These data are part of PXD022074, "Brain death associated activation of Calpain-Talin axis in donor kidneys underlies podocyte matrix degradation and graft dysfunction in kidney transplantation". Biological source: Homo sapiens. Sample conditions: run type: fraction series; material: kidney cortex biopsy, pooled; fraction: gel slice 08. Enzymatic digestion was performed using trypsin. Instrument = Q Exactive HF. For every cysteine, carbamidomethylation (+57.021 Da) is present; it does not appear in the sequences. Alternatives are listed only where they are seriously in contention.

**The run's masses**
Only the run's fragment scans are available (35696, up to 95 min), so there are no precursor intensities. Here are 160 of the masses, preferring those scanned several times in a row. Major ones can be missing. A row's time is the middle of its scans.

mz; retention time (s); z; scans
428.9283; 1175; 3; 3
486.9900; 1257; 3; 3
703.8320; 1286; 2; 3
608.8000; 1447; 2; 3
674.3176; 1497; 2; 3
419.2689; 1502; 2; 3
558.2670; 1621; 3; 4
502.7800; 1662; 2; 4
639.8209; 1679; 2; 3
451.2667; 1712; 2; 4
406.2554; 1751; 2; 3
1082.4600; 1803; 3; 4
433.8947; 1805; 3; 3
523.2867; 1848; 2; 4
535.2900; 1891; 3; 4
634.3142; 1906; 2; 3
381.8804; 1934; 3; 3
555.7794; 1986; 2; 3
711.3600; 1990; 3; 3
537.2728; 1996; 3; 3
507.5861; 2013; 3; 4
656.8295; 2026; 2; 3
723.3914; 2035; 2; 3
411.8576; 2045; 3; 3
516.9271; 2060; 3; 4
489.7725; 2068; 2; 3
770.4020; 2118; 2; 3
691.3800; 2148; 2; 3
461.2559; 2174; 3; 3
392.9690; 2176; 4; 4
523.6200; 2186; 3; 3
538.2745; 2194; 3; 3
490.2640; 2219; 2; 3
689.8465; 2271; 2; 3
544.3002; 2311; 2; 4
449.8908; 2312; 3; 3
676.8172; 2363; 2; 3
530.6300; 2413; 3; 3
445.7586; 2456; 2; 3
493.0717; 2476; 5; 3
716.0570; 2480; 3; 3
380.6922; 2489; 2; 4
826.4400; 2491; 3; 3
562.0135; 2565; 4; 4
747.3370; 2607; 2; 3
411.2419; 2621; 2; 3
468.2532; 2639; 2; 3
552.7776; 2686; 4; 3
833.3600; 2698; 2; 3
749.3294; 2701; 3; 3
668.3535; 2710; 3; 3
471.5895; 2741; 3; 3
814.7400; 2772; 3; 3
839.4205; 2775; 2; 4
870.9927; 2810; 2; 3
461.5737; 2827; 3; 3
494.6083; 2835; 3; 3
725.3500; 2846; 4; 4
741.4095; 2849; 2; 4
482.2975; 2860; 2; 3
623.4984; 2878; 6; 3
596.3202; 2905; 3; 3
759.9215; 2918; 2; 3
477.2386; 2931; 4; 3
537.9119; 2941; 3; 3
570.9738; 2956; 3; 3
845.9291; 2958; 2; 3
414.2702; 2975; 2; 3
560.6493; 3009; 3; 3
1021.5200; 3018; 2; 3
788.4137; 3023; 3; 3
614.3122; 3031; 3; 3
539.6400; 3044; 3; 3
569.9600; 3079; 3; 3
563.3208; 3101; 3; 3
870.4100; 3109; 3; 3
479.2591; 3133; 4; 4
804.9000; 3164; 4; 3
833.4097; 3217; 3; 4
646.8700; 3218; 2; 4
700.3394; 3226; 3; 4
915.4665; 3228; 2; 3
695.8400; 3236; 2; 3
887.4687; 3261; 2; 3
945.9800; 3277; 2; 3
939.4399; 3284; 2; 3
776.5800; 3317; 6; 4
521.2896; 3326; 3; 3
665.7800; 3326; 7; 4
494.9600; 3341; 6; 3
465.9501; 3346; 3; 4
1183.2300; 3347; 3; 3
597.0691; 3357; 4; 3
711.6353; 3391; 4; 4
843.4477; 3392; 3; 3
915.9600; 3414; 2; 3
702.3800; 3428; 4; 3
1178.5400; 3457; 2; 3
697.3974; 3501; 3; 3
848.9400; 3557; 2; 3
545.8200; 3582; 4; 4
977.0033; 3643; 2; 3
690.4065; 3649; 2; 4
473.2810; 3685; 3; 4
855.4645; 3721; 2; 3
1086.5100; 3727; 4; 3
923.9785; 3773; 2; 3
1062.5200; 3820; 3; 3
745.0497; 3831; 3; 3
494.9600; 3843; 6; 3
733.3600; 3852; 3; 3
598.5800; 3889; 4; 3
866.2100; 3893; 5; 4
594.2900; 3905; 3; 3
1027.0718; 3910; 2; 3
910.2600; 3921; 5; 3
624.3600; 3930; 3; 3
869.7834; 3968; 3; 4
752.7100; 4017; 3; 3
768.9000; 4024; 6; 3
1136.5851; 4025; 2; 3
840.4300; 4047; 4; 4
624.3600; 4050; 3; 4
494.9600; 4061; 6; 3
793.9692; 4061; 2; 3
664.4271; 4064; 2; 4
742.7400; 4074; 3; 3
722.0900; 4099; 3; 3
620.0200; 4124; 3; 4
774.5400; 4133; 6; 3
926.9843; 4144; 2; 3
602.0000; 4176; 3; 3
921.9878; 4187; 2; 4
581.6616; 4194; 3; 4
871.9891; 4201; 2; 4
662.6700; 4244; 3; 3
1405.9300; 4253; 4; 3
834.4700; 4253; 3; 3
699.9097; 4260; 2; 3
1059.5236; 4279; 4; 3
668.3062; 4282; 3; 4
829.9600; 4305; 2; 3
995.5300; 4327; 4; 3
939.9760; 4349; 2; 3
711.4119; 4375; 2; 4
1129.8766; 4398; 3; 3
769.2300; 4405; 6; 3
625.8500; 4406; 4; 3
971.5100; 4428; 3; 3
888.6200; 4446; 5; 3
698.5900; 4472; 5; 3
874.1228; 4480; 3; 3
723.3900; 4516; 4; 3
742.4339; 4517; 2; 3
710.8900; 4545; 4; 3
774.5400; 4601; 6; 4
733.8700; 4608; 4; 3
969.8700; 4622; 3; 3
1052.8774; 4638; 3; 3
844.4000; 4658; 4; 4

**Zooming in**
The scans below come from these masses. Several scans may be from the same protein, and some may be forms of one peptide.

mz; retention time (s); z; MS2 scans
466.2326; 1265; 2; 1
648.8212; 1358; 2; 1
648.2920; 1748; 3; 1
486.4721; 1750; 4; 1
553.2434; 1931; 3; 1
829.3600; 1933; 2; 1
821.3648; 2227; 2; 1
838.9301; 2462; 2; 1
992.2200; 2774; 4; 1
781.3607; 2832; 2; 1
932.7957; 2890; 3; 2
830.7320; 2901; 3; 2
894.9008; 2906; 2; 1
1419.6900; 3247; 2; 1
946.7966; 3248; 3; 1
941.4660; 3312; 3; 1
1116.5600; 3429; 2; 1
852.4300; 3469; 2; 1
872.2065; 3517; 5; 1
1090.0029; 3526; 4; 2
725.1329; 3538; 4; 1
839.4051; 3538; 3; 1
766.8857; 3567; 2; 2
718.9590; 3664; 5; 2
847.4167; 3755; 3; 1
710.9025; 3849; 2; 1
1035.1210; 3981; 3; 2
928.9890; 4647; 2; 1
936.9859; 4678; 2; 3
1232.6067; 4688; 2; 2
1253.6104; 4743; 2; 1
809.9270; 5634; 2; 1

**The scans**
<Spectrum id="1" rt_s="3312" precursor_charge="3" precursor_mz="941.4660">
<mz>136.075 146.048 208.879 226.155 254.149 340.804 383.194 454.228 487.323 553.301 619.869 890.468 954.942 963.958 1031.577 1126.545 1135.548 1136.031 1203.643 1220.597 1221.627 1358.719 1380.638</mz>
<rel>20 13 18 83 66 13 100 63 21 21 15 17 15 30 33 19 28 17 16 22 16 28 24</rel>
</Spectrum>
Explained peaks: 226.155 (a2), 254.149 (b2), 383.194 (b3), 454.228 (b4), 553.301 (b5), 890.468 (y8), 954.942 (y18-H2O^2), 963.958 (y18^2), 1126.545 (y21-H2O^2), 1135.548 (y21^2), 1220.597 (y23^2), 1380.638 (y12)
Proposed sequence: (+26)-NLEAVETLGSTSTICSDKTGTLTQNR
Estimated confidence: about even

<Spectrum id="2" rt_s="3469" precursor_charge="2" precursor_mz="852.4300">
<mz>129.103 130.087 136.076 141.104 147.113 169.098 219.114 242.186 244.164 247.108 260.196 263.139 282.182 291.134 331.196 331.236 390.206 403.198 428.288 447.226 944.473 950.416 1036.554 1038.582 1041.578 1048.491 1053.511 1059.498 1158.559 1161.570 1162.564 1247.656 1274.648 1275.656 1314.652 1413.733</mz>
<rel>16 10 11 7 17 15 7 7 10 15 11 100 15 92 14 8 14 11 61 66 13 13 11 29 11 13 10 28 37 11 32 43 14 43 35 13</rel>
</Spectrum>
Explained peaks: 129.103 (y1-H2O), 130.087 (y1-NH3), 147.113 (y1), 1048.491 (y9), 1161.570 (y10), 1275.656 (y11)
Proposed sequence: KNWNIWQIQDSSGK
Estimated confidence: more likely than not

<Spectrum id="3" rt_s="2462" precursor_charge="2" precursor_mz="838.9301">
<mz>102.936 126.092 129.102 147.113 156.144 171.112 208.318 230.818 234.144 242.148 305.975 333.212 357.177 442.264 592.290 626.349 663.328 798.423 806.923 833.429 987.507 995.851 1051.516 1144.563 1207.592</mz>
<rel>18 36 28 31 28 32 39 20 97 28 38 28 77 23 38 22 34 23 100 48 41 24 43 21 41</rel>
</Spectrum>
Explained peaks: 129.102 (y1-H2O), 147.113 (y1), 171.112 (b1), 234.144 (y2), 242.148 (b2), 333.212 (y3), 357.177 (b3), 592.290 (y6), 626.349 (b6), 663.328 (y7), 806.923 (precursor-CH4SO^2), 833.429 (y9), 987.507 (y11-CH4SO), 1051.516 (y11), 1207.592 (y13)
Proposed sequence: (ac)-KADIGVAM(ox)GIAGSDVSK
Estimated confidence: highly likely

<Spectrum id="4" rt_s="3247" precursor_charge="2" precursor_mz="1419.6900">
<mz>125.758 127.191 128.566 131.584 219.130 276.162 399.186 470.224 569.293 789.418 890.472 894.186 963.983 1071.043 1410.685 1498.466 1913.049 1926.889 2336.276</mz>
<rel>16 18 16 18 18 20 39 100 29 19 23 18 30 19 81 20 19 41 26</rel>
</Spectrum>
Explained peaks: 399.186 (b3), 470.224 (b4), 569.293 (b5), 789.418 (y7), 890.472 (y8), 1071.043 (y20^2), 1410.685 (precursor-H2O^2), 1926.889 (y18)
Proposed sequence: (ac)-NLEAVETLGSTSTICSDKTGTLTQNR
Estimated confidence: about even

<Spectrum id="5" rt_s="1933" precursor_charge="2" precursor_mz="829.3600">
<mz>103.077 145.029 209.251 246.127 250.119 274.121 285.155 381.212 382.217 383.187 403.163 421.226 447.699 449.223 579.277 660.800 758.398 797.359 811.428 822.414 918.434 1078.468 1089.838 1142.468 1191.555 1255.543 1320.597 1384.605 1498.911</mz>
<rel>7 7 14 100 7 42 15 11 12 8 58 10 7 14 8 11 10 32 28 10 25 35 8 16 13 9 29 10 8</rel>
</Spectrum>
Explained peaks: 246.127 (a2), 274.121 (b2), 403.163 (b3), 797.359 (precursor-CH4SO^2), 822.414 (y7), 1078.468 (y9-CH4SO), 1142.468 (y9), 1191.555 (y10-CH4SO), 1255.543 (y10), 1320.597 (y11-CH4SO), 1384.605 (y11)
Proposed sequence: CIELCCGSVKEM(ox)R
Estimated confidence: highly likely

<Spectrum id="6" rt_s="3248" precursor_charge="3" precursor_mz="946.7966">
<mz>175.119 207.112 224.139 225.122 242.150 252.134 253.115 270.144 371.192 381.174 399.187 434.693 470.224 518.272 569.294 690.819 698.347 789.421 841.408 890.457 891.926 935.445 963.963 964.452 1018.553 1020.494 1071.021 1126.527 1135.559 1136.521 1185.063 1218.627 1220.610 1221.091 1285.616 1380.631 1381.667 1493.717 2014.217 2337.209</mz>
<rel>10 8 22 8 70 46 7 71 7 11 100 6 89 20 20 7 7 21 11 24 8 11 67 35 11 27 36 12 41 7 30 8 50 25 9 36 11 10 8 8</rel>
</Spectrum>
Explained peaks: 175.119 (y1), 242.150 (a2), 252.134 (b2-H2O), 253.115 (b2-NH3), 270.144 (b2), 371.192 (a3), 381.174 (b3-H2O), 399.187 (b3), 470.224 (b4), 518.272 (y4), 569.294 (b5), 690.819 (y12^2), 698.347 (b6), 789.421 (y7), 841.408 (y15^2), 890.457 (y8), 891.926 (y16^2), 935.445 (y17^2), 963.963 (y18^2), 1018.553 (y9), 1020.494 (y19^2), 1071.021 (y20^2), 1126.527 (y21-H2O^2), 1135.559 (y21^2), 1185.063 (y22^2), 1220.610 (y11), 1380.631 (y12), 1493.717 (y13)
Proposed sequence: (ac)-NLEAVETLGSTSTICSDKTGTLTQNR
Estimated confidence: highly likely

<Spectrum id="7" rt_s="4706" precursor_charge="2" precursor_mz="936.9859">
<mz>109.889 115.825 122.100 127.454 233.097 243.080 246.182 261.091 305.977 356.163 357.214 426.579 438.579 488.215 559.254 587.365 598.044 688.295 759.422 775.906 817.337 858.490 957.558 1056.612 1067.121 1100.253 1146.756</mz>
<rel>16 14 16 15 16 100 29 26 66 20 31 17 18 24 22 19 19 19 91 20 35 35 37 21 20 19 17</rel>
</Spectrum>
Explained peaks: 233.097 (a2), 243.080 (b2-H2O), 246.182 (y2), 261.091 (b2), 356.163 (b3-H2O), 357.214 (y3-H2O), 488.215 (b4), 559.254 (b5), 688.295 (b6), 759.422 (y7), 817.337 (b7), 858.490 (y8), 957.558 (y9)
Proposed sequence: (ac)-MSINAEEVVVGDLVEVK
Estimated confidence: highly likely

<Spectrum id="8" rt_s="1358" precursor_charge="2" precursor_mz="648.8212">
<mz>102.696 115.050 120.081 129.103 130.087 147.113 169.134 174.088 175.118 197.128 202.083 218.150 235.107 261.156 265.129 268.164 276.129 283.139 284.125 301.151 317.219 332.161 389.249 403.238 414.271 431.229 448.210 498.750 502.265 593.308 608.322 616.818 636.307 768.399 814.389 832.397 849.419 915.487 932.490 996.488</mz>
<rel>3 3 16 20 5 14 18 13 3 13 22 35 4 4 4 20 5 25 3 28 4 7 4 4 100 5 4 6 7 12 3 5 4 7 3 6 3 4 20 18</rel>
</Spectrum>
Explained peaks: 120.081 (imm(F)), 129.103 (y1-H2O), 130.087 (y1-NH3), 147.113 (y1), 174.088 (a2), 202.083 (b2), 261.156 (y2), 283.139 (b3-H2O), 284.125 (b3-NH3), 301.151 (b3), 389.249 (y3), 498.750 (y8^2), 593.308 (y5), 616.818 (precursor-CH4SO^2), 832.397 (y7-NH3), 849.419 (y7), 932.490 (y8-CH4SO), 996.488 (y8)
Proposed sequence: NSVFQQGM(ox)KNK
Estimated confidence: almost certain

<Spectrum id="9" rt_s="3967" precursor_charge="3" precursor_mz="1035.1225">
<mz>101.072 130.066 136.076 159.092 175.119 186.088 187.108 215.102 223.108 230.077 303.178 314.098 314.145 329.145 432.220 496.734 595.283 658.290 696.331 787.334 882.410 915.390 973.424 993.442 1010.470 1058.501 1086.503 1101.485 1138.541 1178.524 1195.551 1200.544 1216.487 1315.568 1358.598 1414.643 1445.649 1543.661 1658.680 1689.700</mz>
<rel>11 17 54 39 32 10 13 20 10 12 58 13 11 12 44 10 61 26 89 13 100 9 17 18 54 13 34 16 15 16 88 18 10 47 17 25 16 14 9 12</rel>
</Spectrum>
Explained peaks: 101.072 (imm(Q)), 136.076 (imm(Y)), 159.092 (imm(W)), 175.119 (y1), 186.088 (internal GQ), 187.108 (a2), 215.102 (b2), 230.077 (internal ND), 303.178 (y2), 314.145 (internal GQQ), 329.145 (internal NDV), 432.220 (y3), 496.734 (y7-H2O^2), 595.283 (y4), 658.290 (b10^2), 696.331 (y5), 787.334 (b6), 882.410 (y6), 973.424 (b7), 993.442 (y7-NH3), 1010.470 (y7), 1058.501 (a8), 1086.503 (b8), 1138.541 (y8), 1178.524 (y9-NH3), 1195.551 (y9), 1200.544 (b9), 1315.568 (b10), 1358.598 (y10), 1414.643 (b11), 1445.649 (y11), 1689.700 (y13)
Proposed sequence: VDWDDRWINDVEDSYGQQWTYEQR
Estimated confidence: almost certain

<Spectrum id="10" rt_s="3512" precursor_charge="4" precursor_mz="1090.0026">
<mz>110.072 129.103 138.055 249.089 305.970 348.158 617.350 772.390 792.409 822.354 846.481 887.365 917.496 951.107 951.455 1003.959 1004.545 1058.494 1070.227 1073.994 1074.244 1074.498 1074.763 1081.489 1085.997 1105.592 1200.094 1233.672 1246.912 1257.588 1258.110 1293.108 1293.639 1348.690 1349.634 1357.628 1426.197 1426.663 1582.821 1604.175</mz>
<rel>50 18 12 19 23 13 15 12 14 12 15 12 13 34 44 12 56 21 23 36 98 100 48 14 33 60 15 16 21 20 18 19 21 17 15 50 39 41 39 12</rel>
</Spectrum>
Explained peaks: 110.072 (imm(H)), 249.089 (b2), 348.158 (b3), 617.350 (y11^2), 822.354 (b13^2), 846.481 (y7), 951.107 (y26^3), 1004.545 (y9), 1073.994 (precursor-CH4SO^4), 1074.244 (precursor-CH4SO^4 M+1), 1074.498 (precursor-CH4SO^4 M+2), 1105.592 (y10), 1200.094 (y22^2), 1233.672 (y11), 1257.588 (y23^2), 1293.108 (y24^2), 1348.690 (y12), 1357.628 (y25^2), 1426.197 (y26^2), 1582.821 (y14)
Proposed sequence: M(ox)TVAHM(ox)WFDNQIHEADTTENQSGVSFDKTSATWLALSR
Estimated confidence: highly likely

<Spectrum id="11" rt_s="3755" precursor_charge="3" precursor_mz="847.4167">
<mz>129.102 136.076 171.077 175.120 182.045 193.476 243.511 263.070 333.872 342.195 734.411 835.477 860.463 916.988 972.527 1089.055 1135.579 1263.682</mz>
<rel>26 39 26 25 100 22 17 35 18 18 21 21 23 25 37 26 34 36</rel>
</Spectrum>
Explained peaks: 136.076 (imm(Y)), 175.120 (y1), 263.070 (b2), 734.411 (y6), 835.477 (y7), 860.463 (y14^2), 916.988 (y15^2), 972.527 (y8), 1089.055 (y18^2), 1135.579 (y9), 1263.682 (y10)
Proposed sequence: DM(ox)TSEQLDDILKYHTEIVFAR
Estimated confidence: almost certain

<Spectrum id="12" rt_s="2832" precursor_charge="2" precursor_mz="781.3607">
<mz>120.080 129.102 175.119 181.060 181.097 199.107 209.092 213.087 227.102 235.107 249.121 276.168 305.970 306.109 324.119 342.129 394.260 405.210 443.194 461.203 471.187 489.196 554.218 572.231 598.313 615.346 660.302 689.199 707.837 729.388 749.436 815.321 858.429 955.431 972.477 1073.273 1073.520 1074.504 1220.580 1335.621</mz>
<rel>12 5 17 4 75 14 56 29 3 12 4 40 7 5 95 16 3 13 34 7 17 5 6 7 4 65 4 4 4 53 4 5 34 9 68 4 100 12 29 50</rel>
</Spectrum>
Explained peaks: 120.080 (imm(F)), 175.119 (y1), 199.107 (a2), 209.092 (b2-H2O), 213.087 (internal PD), 227.102 (b2), 249.121 (internal FT), 276.168 (y2), 324.119 (b3-H2O), 342.129 (b3), 405.210 (y3), 461.203 (a4), 471.187 (b4-H2O), 489.196 (b4), 572.231 (b5-H2O), 598.313 (y5-NH3), 615.346 (y5), 707.837 (y12-H2O^2), 729.388 (y6), 815.321 (b7-H2O), 858.429 (y7), 955.431 (y8-NH3), 972.477 (y8), 1073.520 (y9), 1220.580 (y10), 1335.621 (y11)
Proposed sequence: (ac)-SPDFTNENPLETR
Estimated confidence: highly likely

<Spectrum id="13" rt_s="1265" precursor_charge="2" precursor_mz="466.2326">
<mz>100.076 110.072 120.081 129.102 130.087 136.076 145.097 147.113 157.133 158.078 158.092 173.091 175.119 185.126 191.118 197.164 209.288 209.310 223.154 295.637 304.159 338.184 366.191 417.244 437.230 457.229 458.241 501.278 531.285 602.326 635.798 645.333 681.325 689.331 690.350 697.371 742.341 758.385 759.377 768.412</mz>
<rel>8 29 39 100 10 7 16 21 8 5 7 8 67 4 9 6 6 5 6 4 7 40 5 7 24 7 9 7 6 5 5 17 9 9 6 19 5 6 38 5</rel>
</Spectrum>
Explained peaks: 145.097 (a2), 158.092 (y1-NH3), 173.091 (b2), 175.119 (y1), 304.159 (y2), 417.244 (y3), 457.229 (precursor-H2O^2), 531.285 (y4), 645.333 (y5), 742.341 (y6-NH3), 759.377 (y6)
Proposed sequence: ATNNNLER
Estimated confidence: almost certain

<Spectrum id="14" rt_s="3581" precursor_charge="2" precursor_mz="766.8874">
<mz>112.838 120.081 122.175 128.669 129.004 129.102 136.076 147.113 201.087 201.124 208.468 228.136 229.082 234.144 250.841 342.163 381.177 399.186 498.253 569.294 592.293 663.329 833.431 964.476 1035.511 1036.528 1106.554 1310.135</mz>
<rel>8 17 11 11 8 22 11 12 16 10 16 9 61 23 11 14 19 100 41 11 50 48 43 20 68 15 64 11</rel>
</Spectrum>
Against scan 3, this peptide measures about 144.09 Da lighter. The peaks in common include scan 3's y1, y2, y6, y7 and y9.
Explained peaks: 129.102 (y1-H2O), 147.113 (y1), 201.087 (a2), 228.136 (internal GVA), 229.082 (b2), 234.144 (y2), 342.163 (b3), 381.177 (b4-H2O), 399.186 (b4), 498.253 (b5), 569.294 (b6), 592.293 (y6), 663.329 (y7), 833.431 (y9), 964.476 (y10), 1035.511 (y11)
Proposed sequence: (ac)-ADIGVAMGIAGSDVSK
Estimated confidence: highly likely

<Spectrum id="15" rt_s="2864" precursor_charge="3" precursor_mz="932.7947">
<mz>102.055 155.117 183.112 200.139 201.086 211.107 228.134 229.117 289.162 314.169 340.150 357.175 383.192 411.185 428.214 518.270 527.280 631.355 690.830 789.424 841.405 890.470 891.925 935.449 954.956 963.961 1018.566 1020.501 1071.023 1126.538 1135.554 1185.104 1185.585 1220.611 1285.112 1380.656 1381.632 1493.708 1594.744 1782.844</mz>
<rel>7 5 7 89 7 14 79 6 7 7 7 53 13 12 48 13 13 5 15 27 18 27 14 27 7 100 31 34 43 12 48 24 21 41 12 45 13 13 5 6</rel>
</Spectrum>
Relative to scan 6, this peptide measures about 42.01 Da lighter. Recurring here: that scan's y13, y15^2, y16^2, y17^2, y18^2, y19^2, y20^2 and y21^2. Shifted by that mass: that scan's b2 to 228.134, b3 to 357.175, b4 to 428.214, b5 to 527.280.
Explained peaks: 102.055 (imm(E)), 200.139 (a2), 201.086 (internal EA), 211.107 (b2-NH3), 228.134 (b2), 229.117 (internal VE), 289.162 (y2), 314.169 (internal LEA), 340.150 (b3-NH3), 357.175 (b3), 411.185 (b4-NH3), 428.214 (b4), 518.270 (y4), 527.280 (b5), 631.355 (y5), 690.830 (y12^2), 789.424 (y7), 841.405 (y15^2), 890.470 (y8), 891.925 (y16^2), 935.449 (y17^2), 954.956 (y18-H2O^2), 963.961 (y18^2), 1018.566 (y9), 1020.501 (y19^2), 1071.023 (y20^2), 1126.538 (y21-H2O^2), 1135.554 (y21^2), 1185.104 (y22^2), 1185.585 (b12-NH3), 1220.611 (y11), 1285.112 (y24^2), 1380.656 (y12), 1493.708 (y13), 1782.844 (y16)
Proposed sequence: NLEAVETLGSTSTICSDKTGTLTQNR
Estimated confidence: almost certain

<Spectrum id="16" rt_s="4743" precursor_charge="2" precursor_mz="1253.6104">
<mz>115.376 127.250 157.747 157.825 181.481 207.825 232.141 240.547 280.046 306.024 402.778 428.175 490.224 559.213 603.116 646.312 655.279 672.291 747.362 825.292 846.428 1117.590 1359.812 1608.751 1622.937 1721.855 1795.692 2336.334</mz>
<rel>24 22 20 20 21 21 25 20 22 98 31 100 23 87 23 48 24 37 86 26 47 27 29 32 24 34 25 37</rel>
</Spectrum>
Explained peaks: 232.141 (y2), 428.175 (b4), 490.224 (y4), 559.213 (b5), 646.312 (y6), 655.279 (b6-NH3), 672.291 (b6), 747.362 (y7), 846.428 (y8), 1117.590 (y11), 1608.751 (y15), 1721.855 (y16)
Proposed sequence: (ac)-QAADMILLDDNFASIVTGVEEGR
Estimated confidence: highly likely

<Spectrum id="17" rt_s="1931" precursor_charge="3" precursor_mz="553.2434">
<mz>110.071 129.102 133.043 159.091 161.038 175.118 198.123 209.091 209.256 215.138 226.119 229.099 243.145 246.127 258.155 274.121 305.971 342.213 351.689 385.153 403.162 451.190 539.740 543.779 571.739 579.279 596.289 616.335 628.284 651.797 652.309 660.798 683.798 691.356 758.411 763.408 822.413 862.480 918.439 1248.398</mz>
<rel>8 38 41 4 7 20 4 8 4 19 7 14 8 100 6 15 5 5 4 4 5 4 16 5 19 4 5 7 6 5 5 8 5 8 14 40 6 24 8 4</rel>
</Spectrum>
The same neutral mass as scan 5, in a different charge state and at about the same time. Recurring here: that scan's b2, b3 and y7.
Explained peaks: 133.043 (a1), 175.118 (y1), 246.127 (a2), 258.155 (y2-CH4SO), 274.121 (b2), 385.153 (b3-H2O), 403.162 (b3), 451.190 (y3), 539.740 (y9-CH4SO^2), 571.739 (y9^2), 628.284 (y10^2), 683.798 (y11-H2O^2), 758.411 (y7-CH4SO), 822.413 (y7), 918.439 (y8-CH4SO)
Proposed sequence: CIELCCGSVKEM(ox)R
Estimated confidence: almost certain
Further peaks fit a co-eluting peptide: NKVFQEALR, charge 2, m/z 552.81; its peaks: 243.145 (b2), 342.213 (b3), 616.335 (y5), 763.408 (y6), 862.480 (y7)

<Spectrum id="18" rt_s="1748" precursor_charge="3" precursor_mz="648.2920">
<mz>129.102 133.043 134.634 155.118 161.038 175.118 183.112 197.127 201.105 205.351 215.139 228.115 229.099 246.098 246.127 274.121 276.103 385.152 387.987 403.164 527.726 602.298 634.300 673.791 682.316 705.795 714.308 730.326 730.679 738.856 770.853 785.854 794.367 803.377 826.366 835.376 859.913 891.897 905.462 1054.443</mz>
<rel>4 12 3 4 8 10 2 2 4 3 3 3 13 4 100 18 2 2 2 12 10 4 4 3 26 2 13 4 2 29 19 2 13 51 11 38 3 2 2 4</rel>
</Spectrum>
Compared with scan 17, the neutral mass is about 285.15 Da heavier. Recurring here: scan 17's b2, b3 and y1. Shifted by that mass, divided by the ion's charge: scan 17's y9^2 to 714.308 (y11^2 here), y10^2 to 770.853 (y12^2 here).
Explained peaks: 133.043 (a1), 175.118 (y1), 246.127 (a2), 274.121 (b2), 385.152 (b3-H2O), 403.164 (b3), 602.298 (y10-CH4SO^2), 634.300 (y10^2), 682.316 (y11-CH4SO^2), 705.795 (y11-NH3^2), 714.308 (y11^2), 738.856 (y12-CH4SO^2), 770.853 (y12^2), 803.377 (y13-CH4SO^2), 826.366 (y13-H2O^2), 835.376 (y13^2)
Proposed sequence: CIELCCGSVKEM(ox)RER
Estimated confidence: highly likely

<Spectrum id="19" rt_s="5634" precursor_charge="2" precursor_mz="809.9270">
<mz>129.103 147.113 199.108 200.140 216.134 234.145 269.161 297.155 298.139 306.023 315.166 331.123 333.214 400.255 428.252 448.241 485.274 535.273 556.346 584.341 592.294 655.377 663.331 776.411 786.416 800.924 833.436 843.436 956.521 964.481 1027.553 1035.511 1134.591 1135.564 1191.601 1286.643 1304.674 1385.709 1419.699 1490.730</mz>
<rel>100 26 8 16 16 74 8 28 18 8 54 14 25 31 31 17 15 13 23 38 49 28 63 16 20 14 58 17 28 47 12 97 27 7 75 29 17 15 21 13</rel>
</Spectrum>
Relative to scan 3, this peptide measures about 58.01 Da lighter. Shared peaks include scan 3's y1, y2, y3, y6, y7 and y9.
Explained peaks: 129.103 (y1-H2O), 147.113 (y1), 200.140 (b2), 216.134 (y2-H2O), 234.145 (y2), 297.155 (b3-H2O), 298.139 (b3-NH3), 315.166 (b3), 331.123 (internal AGSD), 333.214 (y3), 400.255 (a4), 428.252 (b4), 448.241 (y4), 485.274 (b5), 535.273 (y5), 556.346 (a6), 584.341 (b6), 592.294 (y6), 655.377 (b7), 663.331 (y7), 776.411 (y8), 786.416 (b8), 800.924 (precursor-H2O^2), 833.436 (y9), 843.436 (b9), 956.521 (b10), 964.481 (y10), 1027.553 (b11), 1035.511 (y11), 1134.591 (y12), 1191.601 (y13), 1286.643 (b14), 1304.674 (y14), 1385.709 (b15), 1419.699 (y15), 1490.730 (y16)
Proposed sequence: KADIGVAMGIAGSDVSK
Estimated confidence: almost certain

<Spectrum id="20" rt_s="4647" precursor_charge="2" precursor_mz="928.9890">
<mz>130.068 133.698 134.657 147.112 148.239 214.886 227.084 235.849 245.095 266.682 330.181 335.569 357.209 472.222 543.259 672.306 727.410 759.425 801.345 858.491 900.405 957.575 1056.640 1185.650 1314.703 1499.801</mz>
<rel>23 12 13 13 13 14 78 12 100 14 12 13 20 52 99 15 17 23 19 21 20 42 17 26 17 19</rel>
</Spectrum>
Against scan 7, this peptide measures about 15.99 Da lighter. Recurring here: that scan's y7, y8 and y9. Moved by the same mass: scan 7's b2 to 245.095, b4 to 472.222, b5 to 543.259, b6 to 672.306, b7 to 801.345.
Explained peaks: 130.068 (a1), 147.112 (y1), 227.084 (b2-H2O), 245.095 (b2), 330.181 (a3), 357.209 (y3-H2O), 472.222 (b4), 543.259 (b5), 672.306 (b6), 759.425 (y7), 801.345 (b7), 858.491 (y8), 900.405 (b8), 957.575 (y9), 1056.640 (y10), 1185.650 (y11), 1314.703 (y12), 1499.801 (y14)
Proposed sequence: (+26)-MSINAEEVVVGDLVEVK
Estimated confidence: highly likely

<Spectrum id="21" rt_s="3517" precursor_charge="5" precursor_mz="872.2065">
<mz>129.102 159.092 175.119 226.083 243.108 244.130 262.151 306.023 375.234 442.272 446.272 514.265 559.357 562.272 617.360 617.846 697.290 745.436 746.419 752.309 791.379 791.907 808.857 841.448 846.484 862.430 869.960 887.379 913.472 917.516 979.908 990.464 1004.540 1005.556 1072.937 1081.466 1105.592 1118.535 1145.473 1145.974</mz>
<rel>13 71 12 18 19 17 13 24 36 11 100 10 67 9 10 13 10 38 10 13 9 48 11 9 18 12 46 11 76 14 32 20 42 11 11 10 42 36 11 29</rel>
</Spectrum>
The same neutral mass as scan 10, at another charge and at about the same time. Recurring here: that scan's y7, y9, y10 and y11^2.
Explained peaks: 159.092 (imm(W)), 175.119 (y1), 243.108 (internal NQ), 244.130 (internal DK), 262.151 (y2), 375.234 (y3), 446.272 (y4), 559.357 (y5), 617.360 (y11^2), 697.290 (b11^2), 745.436 (y6), 791.907 (y14^2), 841.448 (y15^2), 846.484 (y7), 862.430 (y24^3), 869.960 (y16^2), 913.472 (y17^2), 917.516 (y8), 979.908 (b16^2), 1004.540 (y9), 1105.592 (y10), 1145.473 (b19^2), 1145.974 (b19^2 M+1)
Proposed sequence: M(ox)TVAHM(ox)WFDNQIHEADTTENQSGVSFDKTSATWLALSR
Estimated confidence: almost certain

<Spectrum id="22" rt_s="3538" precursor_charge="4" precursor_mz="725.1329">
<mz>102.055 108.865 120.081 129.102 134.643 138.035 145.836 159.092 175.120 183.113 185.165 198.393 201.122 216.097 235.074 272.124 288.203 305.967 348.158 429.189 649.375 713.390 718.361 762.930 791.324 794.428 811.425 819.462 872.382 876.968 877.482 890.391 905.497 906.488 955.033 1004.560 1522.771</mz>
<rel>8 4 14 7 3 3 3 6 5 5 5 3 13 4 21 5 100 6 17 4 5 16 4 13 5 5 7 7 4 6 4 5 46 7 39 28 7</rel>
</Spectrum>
Explained peaks: 102.055 (imm(E)), 175.120 (y1), 183.113 (internal SI-H2O), 201.122 (internal SI), 235.074 (b2), 272.124 (internal VGD), 288.203 (y2), 348.158 (b3), 713.390 (y13^2), 762.930 (y14^2), 791.324 (b7), 819.462 (y15^2), 872.382 (b8-H2O), 876.968 (y16^2), 890.391 (b8), 905.497 (y17^2), 955.033 (y18^2), 1004.560 (y19^2)
Proposed sequence: M(ox)SINAEEVVVGDLVEVKGGDRIPADLR
Estimated confidence: highly likely

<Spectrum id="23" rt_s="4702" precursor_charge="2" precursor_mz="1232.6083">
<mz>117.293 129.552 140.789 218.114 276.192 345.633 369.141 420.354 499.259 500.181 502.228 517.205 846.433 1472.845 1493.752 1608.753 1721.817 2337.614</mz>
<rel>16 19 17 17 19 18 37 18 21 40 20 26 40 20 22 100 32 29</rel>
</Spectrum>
Against scan 16, this peptide measures about 42.00 Da lighter. Recurring here: scan 16's y8 and y15. Moved by the same mass: scan 16's b5 to 517.205.
Explained peaks: 369.141 (b4-NH3), 500.181 (b5-NH3), 517.205 (b5), 846.433 (y8), 1493.752 (y14), 1608.753 (y15), 1721.817 (y16)
Proposed sequence: QAADMILLDDNFASIVTGVEEGR
Estimated confidence: about even

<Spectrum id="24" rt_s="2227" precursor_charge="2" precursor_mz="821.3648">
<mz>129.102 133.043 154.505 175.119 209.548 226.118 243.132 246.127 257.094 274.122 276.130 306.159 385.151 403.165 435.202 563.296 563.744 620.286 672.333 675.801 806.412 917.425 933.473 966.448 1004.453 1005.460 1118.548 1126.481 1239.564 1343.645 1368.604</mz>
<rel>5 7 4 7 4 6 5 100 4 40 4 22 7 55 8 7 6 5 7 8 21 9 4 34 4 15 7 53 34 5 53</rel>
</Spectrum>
Against scan 5, this peptide measures about 15.99 Da lighter. Recurring here: that scan's b2 and b3. Shifted by that mass: that scan's y7 to 806.412, y9 to 1126.481, y10 to 1239.564, y11 to 1368.604.
Explained peaks: 133.043 (a1), 175.119 (y1), 243.132 (internal IE), 246.127 (a2), 274.122 (b2), 306.159 (y2), 385.151 (b3-H2O), 403.165 (b3), 435.202 (y3), 563.296 (y4), 563.744 (y9^2), 620.286 (y10^2), 675.801 (y11-H2O^2), 806.412 (y7), 966.448 (y8), 1126.481 (y9), 1239.564 (y10), 1368.604 (y11)
Proposed sequence: CIELCCGSVKEMR
Estimated confidence: almost certain

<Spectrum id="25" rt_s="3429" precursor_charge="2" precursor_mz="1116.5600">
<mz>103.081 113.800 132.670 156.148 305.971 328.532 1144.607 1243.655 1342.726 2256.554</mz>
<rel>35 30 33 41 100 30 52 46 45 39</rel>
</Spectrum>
Explained peaks: 1144.607 (y11), 1243.655 (y12), 1342.726 (y13)
Proposed sequence: M(ox)SINAEEVVVGDLVEVKGGDR
Estimated confidence: about even

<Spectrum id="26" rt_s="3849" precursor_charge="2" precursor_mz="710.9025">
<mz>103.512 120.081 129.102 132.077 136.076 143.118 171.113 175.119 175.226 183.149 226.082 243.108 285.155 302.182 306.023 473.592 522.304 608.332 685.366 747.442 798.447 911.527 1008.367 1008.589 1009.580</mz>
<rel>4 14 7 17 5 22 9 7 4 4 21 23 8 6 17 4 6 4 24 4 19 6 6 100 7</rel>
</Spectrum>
Explained peaks: 120.081 (imm(F)), 136.076 (imm(Y)), 143.118 (a2), 171.113 (b2), 175.119 (y1), 243.108 (internal NQ), 285.155 (b3), 522.304 (y4), 685.366 (y5), 798.447 (y6), 911.527 (y7), 1008.589 (y8)
Proposed sequence: GINQPIIYSIFR
Estimated confidence: almost certain

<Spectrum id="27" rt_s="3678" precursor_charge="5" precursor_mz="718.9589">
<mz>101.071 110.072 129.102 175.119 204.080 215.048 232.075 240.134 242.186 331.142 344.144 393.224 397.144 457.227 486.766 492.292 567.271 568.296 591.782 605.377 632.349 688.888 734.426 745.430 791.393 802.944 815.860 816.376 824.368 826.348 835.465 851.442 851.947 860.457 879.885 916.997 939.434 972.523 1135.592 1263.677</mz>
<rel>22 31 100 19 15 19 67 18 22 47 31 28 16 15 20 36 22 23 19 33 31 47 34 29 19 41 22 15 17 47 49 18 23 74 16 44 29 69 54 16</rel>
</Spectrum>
Against scan 11, the neutral mass is about 1050.53 Da heavier. Recurring here: scan 11's y1, y6, y7, y8, y9, y10, y14^2 and y15^2.
Explained peaks: 101.071 (imm(Q)), 110.072 (imm(H)), 175.119 (y1), 204.080 (a2), 232.075 (b2), 242.186 (internal LK), 331.142 (b3), 344.144 (internal LDD), 393.224 (y3), 397.144 (internal HGSD), 457.227 (internal LDDI), 486.766 (y8^2), 492.292 (y4), 567.271 (b5), 568.296 (y9^2), 591.782 (b11^2), 605.377 (y5), 632.349 (y10^2), 688.888 (y11^2), 734.426 (y6), 745.430 (y12^2), 802.944 (y13^2), 815.860 (b15^2), 826.348 (b8), 835.465 (y7), 851.442 (y14-H2O^2), 851.947 (y14-NH3^2), 860.457 (y14^2), 879.885 (b16^2), 916.997 (y15^2), 939.434 (b9), 972.523 (y8), 1135.592 (y9), 1263.677 (y10)
Proposed sequence: ACVVHGSDLKDMTSEQLDDILKYHTEIVFAR
Estimated confidence: almost certain

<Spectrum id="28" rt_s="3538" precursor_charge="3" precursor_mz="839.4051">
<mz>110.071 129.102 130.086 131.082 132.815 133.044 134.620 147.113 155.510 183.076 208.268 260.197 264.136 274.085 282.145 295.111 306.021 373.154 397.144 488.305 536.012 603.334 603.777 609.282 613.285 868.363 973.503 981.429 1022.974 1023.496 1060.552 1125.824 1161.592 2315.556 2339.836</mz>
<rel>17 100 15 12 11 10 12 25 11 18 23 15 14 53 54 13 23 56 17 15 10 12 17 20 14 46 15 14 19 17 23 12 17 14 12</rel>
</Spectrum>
Explained peaks: 110.071 (imm(H)), 129.102 (y1-H2O), 130.086 (y1-NH3), 133.044 (imm(C(cam))), 147.113 (y1), 260.197 (y2), 274.085 (b2), 373.154 (b3), 397.144 (internal HGSD), 488.305 (y4), 603.334 (y5), 603.777 (b11-H2O^2), 609.282 (b5), 868.363 (b8), 1060.552 (y9), 1161.592 (y10)
Proposed sequence: (ac)-ACVVHGSDLKDMTSEQLDDILK
Estimated confidence: highly likely

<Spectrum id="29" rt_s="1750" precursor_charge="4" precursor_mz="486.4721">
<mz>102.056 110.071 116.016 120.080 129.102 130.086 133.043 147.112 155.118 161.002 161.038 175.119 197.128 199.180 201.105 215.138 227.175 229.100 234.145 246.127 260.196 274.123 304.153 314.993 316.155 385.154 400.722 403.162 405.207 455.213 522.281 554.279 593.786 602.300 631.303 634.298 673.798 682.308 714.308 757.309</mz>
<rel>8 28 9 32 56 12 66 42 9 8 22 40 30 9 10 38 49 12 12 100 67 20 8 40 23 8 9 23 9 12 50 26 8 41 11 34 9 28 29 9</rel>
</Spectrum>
Same neutral mass as scan 18, at another charge and at about the same time. Shared peaks include scan 18's b2, b3, y1, y10^2 and y11^2.
Explained peaks: 102.056 (imm(E)), 133.043 (a1), 175.119 (y1), 246.127 (a2), 274.123 (b2), 304.153 (y4^2), 385.154 (b3-H2O), 403.162 (b3), 522.281 (y9-CH4SO^2), 554.279 (y9^2), 602.300 (y10-CH4SO^2), 634.298 (y10^2), 682.308 (y11-CH4SO^2), 714.308 (y11^2)
Proposed sequence: CIELCCGSVKEM(ox)RER
Estimated confidence: almost certain

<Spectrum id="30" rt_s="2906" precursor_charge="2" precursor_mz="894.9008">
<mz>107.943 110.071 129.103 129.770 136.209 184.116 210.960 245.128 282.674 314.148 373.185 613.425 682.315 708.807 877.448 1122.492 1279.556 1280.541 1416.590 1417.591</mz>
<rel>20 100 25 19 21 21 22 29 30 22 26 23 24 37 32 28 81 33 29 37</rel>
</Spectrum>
Explained peaks: none
Proposed sequence: unknown

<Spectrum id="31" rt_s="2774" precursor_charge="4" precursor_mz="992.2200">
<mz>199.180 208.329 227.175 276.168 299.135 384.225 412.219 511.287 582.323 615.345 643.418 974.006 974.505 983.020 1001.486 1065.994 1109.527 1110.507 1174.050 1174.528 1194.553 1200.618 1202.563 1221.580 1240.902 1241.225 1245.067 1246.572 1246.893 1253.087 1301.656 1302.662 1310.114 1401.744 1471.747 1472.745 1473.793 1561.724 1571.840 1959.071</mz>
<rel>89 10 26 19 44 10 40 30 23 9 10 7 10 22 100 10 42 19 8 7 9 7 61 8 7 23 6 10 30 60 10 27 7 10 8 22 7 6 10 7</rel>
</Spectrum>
Explained peaks: 199.180 (a2), 227.175 (b2), 276.168 (y2), 615.345 (y5), 1001.486 (y17^2), 1065.994 (y18^2), 1109.527 (y19^2), 1174.050 (y20^2), 1202.563 (y21^2), 1246.893 (y34^3), 1253.087 (y22^2), 1561.724 (b15)
Proposed sequence: IISAN(deam)GCKVDNSSLTGESEPQTRSPDFTNENPLETR selected as M+1
Estimated confidence: about even
Other contenders: IISANGCKVDNSSLTGESEPQTRSPDFTNENPLETR selected as M+2 (less likely); IISANGCKVDN(deam)SSLTGESEPQTRSPDFTNENPLETR selected as M+1 (less likely)

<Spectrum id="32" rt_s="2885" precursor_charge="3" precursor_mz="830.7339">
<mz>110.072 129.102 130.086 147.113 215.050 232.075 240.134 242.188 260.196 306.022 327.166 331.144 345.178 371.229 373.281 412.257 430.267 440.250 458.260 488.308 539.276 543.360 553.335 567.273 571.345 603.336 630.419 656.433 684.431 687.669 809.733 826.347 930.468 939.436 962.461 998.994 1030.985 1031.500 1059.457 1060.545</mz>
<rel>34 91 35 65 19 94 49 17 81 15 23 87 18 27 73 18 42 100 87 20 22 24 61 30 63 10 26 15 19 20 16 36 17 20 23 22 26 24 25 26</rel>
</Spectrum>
Relative to scan 28, this peptide measures about 26.01 Da lighter. The peaks in common include that scan's y1, y2, y4, y5 and y9.
Explained peaks: 110.072 (imm(H)), 129.102 (y1-H2O), 130.086 (y1-NH3), 147.113 (y1), 232.075 (b2), 242.188 (y2-H2O), 260.196 (y2), 331.144 (b3), 373.281 (y3), 488.308 (y4), 539.276 (a5), 567.273 (b5), 603.336 (y5), 826.347 (b8), 930.468 (y17-CH4SO^2), 939.436 (b9), 962.461 (y17^2), 998.994 (y18-CH4SO^2), 1030.985 (y18^2), 1059.457 (b19^2), 1060.545 (y9)
Proposed sequence: ACVVHGSDLKDM(ox)TSEQLDDILK
Estimated confidence: almost certain

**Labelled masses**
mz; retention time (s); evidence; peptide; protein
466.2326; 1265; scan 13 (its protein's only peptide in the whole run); ATNNNLER; USP13 (rests on one peptide)
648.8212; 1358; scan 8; NSVFQQGM(ox)KNK; ATP1A1 (or a close relative)
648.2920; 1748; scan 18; CIELCCGSVKEM(ox)RER; ATP1A1
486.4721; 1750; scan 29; CIELCCGSVKEM(ox)RER; ATP1A1
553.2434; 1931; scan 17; CIELCCGSVKEM(ox)R; ATP1A1
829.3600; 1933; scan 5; CIELCCGSVKEM(ox)R; ATP1A1
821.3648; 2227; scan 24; CIELCCGSVKEMR; ATP1A1
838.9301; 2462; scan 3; (ac)-KADIGVAM(ox)GIAGSDVSK; ATP1A1 (or a close relative)
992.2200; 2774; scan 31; IISAN(deam)GCKVDNSSLTGESEPQTRSPDFTNENPLETR selected as M+1 (uncertain); ATP1A1
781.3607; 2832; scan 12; (ac)-SPDFTNENPLETR; ATP1A1
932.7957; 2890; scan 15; NLEAVETLGSTSTICSDKTGTLTQNR; ATP1A1 (or a close relative)
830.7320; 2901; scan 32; ACVVHGSDLKDM(ox)TSEQLDDILK; ATP1A1
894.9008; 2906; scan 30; not assigned; -
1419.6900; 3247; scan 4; (ac)-NLEAVETLGSTSTICSDKTGTLTQNR (only a guess); ATP1A1 (or a close relative), if the peptide is right
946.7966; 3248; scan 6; (ac)-NLEAVETLGSTSTICSDKTGTLTQNR; ATP1A1 (or a close relative)
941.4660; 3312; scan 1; (+26)-NLEAVETLGSTSTICSDKTGTLTQNR (only a guess); ATP1A1 (or a close relative), if the peptide is right
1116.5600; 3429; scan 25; M(ox)SINAEEVVVGDLVEVKGGDR (uncertain); ATP1A1, if the peptide is right
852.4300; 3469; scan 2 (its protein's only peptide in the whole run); KNWNIWQIQDSSGK (uncertain); COL9A1, if the peptide is right (rests on one peptide)
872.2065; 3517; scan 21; M(ox)TVAHM(ox)WFDNQIHEADTTENQSGVSFDKTSATWLALSR; ATP1A1
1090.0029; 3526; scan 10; M(ox)TVAHM(ox)WFDNQIHEADTTENQSGVSFDKTSATWLALSR; ATP1A1
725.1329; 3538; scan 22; M(ox)SINAEEVVVGDLVEVKGGDRIPADLR; ATP1A1
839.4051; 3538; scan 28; (ac)-ACVVHGSDLKDMTSEQLDDILK; ATP1A1
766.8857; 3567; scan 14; (ac)-ADIGVAMGIAGSDVSK; ATP1A1 (or a close relative)
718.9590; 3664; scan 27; ACVVHGSDLKDMTSEQLDDILKYHTEIVFAR; ATP1A1
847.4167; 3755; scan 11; DM(ox)TSEQLDDILKYHTEIVFAR; ATP1A1
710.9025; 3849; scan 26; GINQPIIYSIFR; CDHR5
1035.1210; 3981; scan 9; VDWDDRWINDVEDSYGQQWTYEQR; ATP1A1
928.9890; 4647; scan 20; (+26)-MSINAEEVVVGDLVEVK; ATP1A1
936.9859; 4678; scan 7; (ac)-MSINAEEVVVGDLVEVK; ATP1A1
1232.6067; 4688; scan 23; QAADMILLDDNFASIVTGVEEGR (uncertain); ATP1A1 (or a close relative), if the peptide is right
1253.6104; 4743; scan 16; (ac)-QAADMILLDDNFASIVTGVEEGR; ATP1A1 (or a close relative)
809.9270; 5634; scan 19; KADIGVAMGIAGSDVSK; ATP1A1 (or a close relative)

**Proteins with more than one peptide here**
- Scans 3, 5, 6, 7, 8, 9, 10, 11, 12, 14, 15, 16, 17, 18, 19, 20, 21, 22, 24, 27, 28, 29, 31 and 32: 16 peptides of Sodium/potassium-transporting ATPase subunit alpha-1 (ATP1A1, P05023). These scans cover residues 178-240, 360-423, 459-473, 662-692, 727-766, 888-911 and 942-952 of its 1023 residues. 5 of the peptides could also come from a close relative. Scans 1, 4, 23 and 25 may belong here too.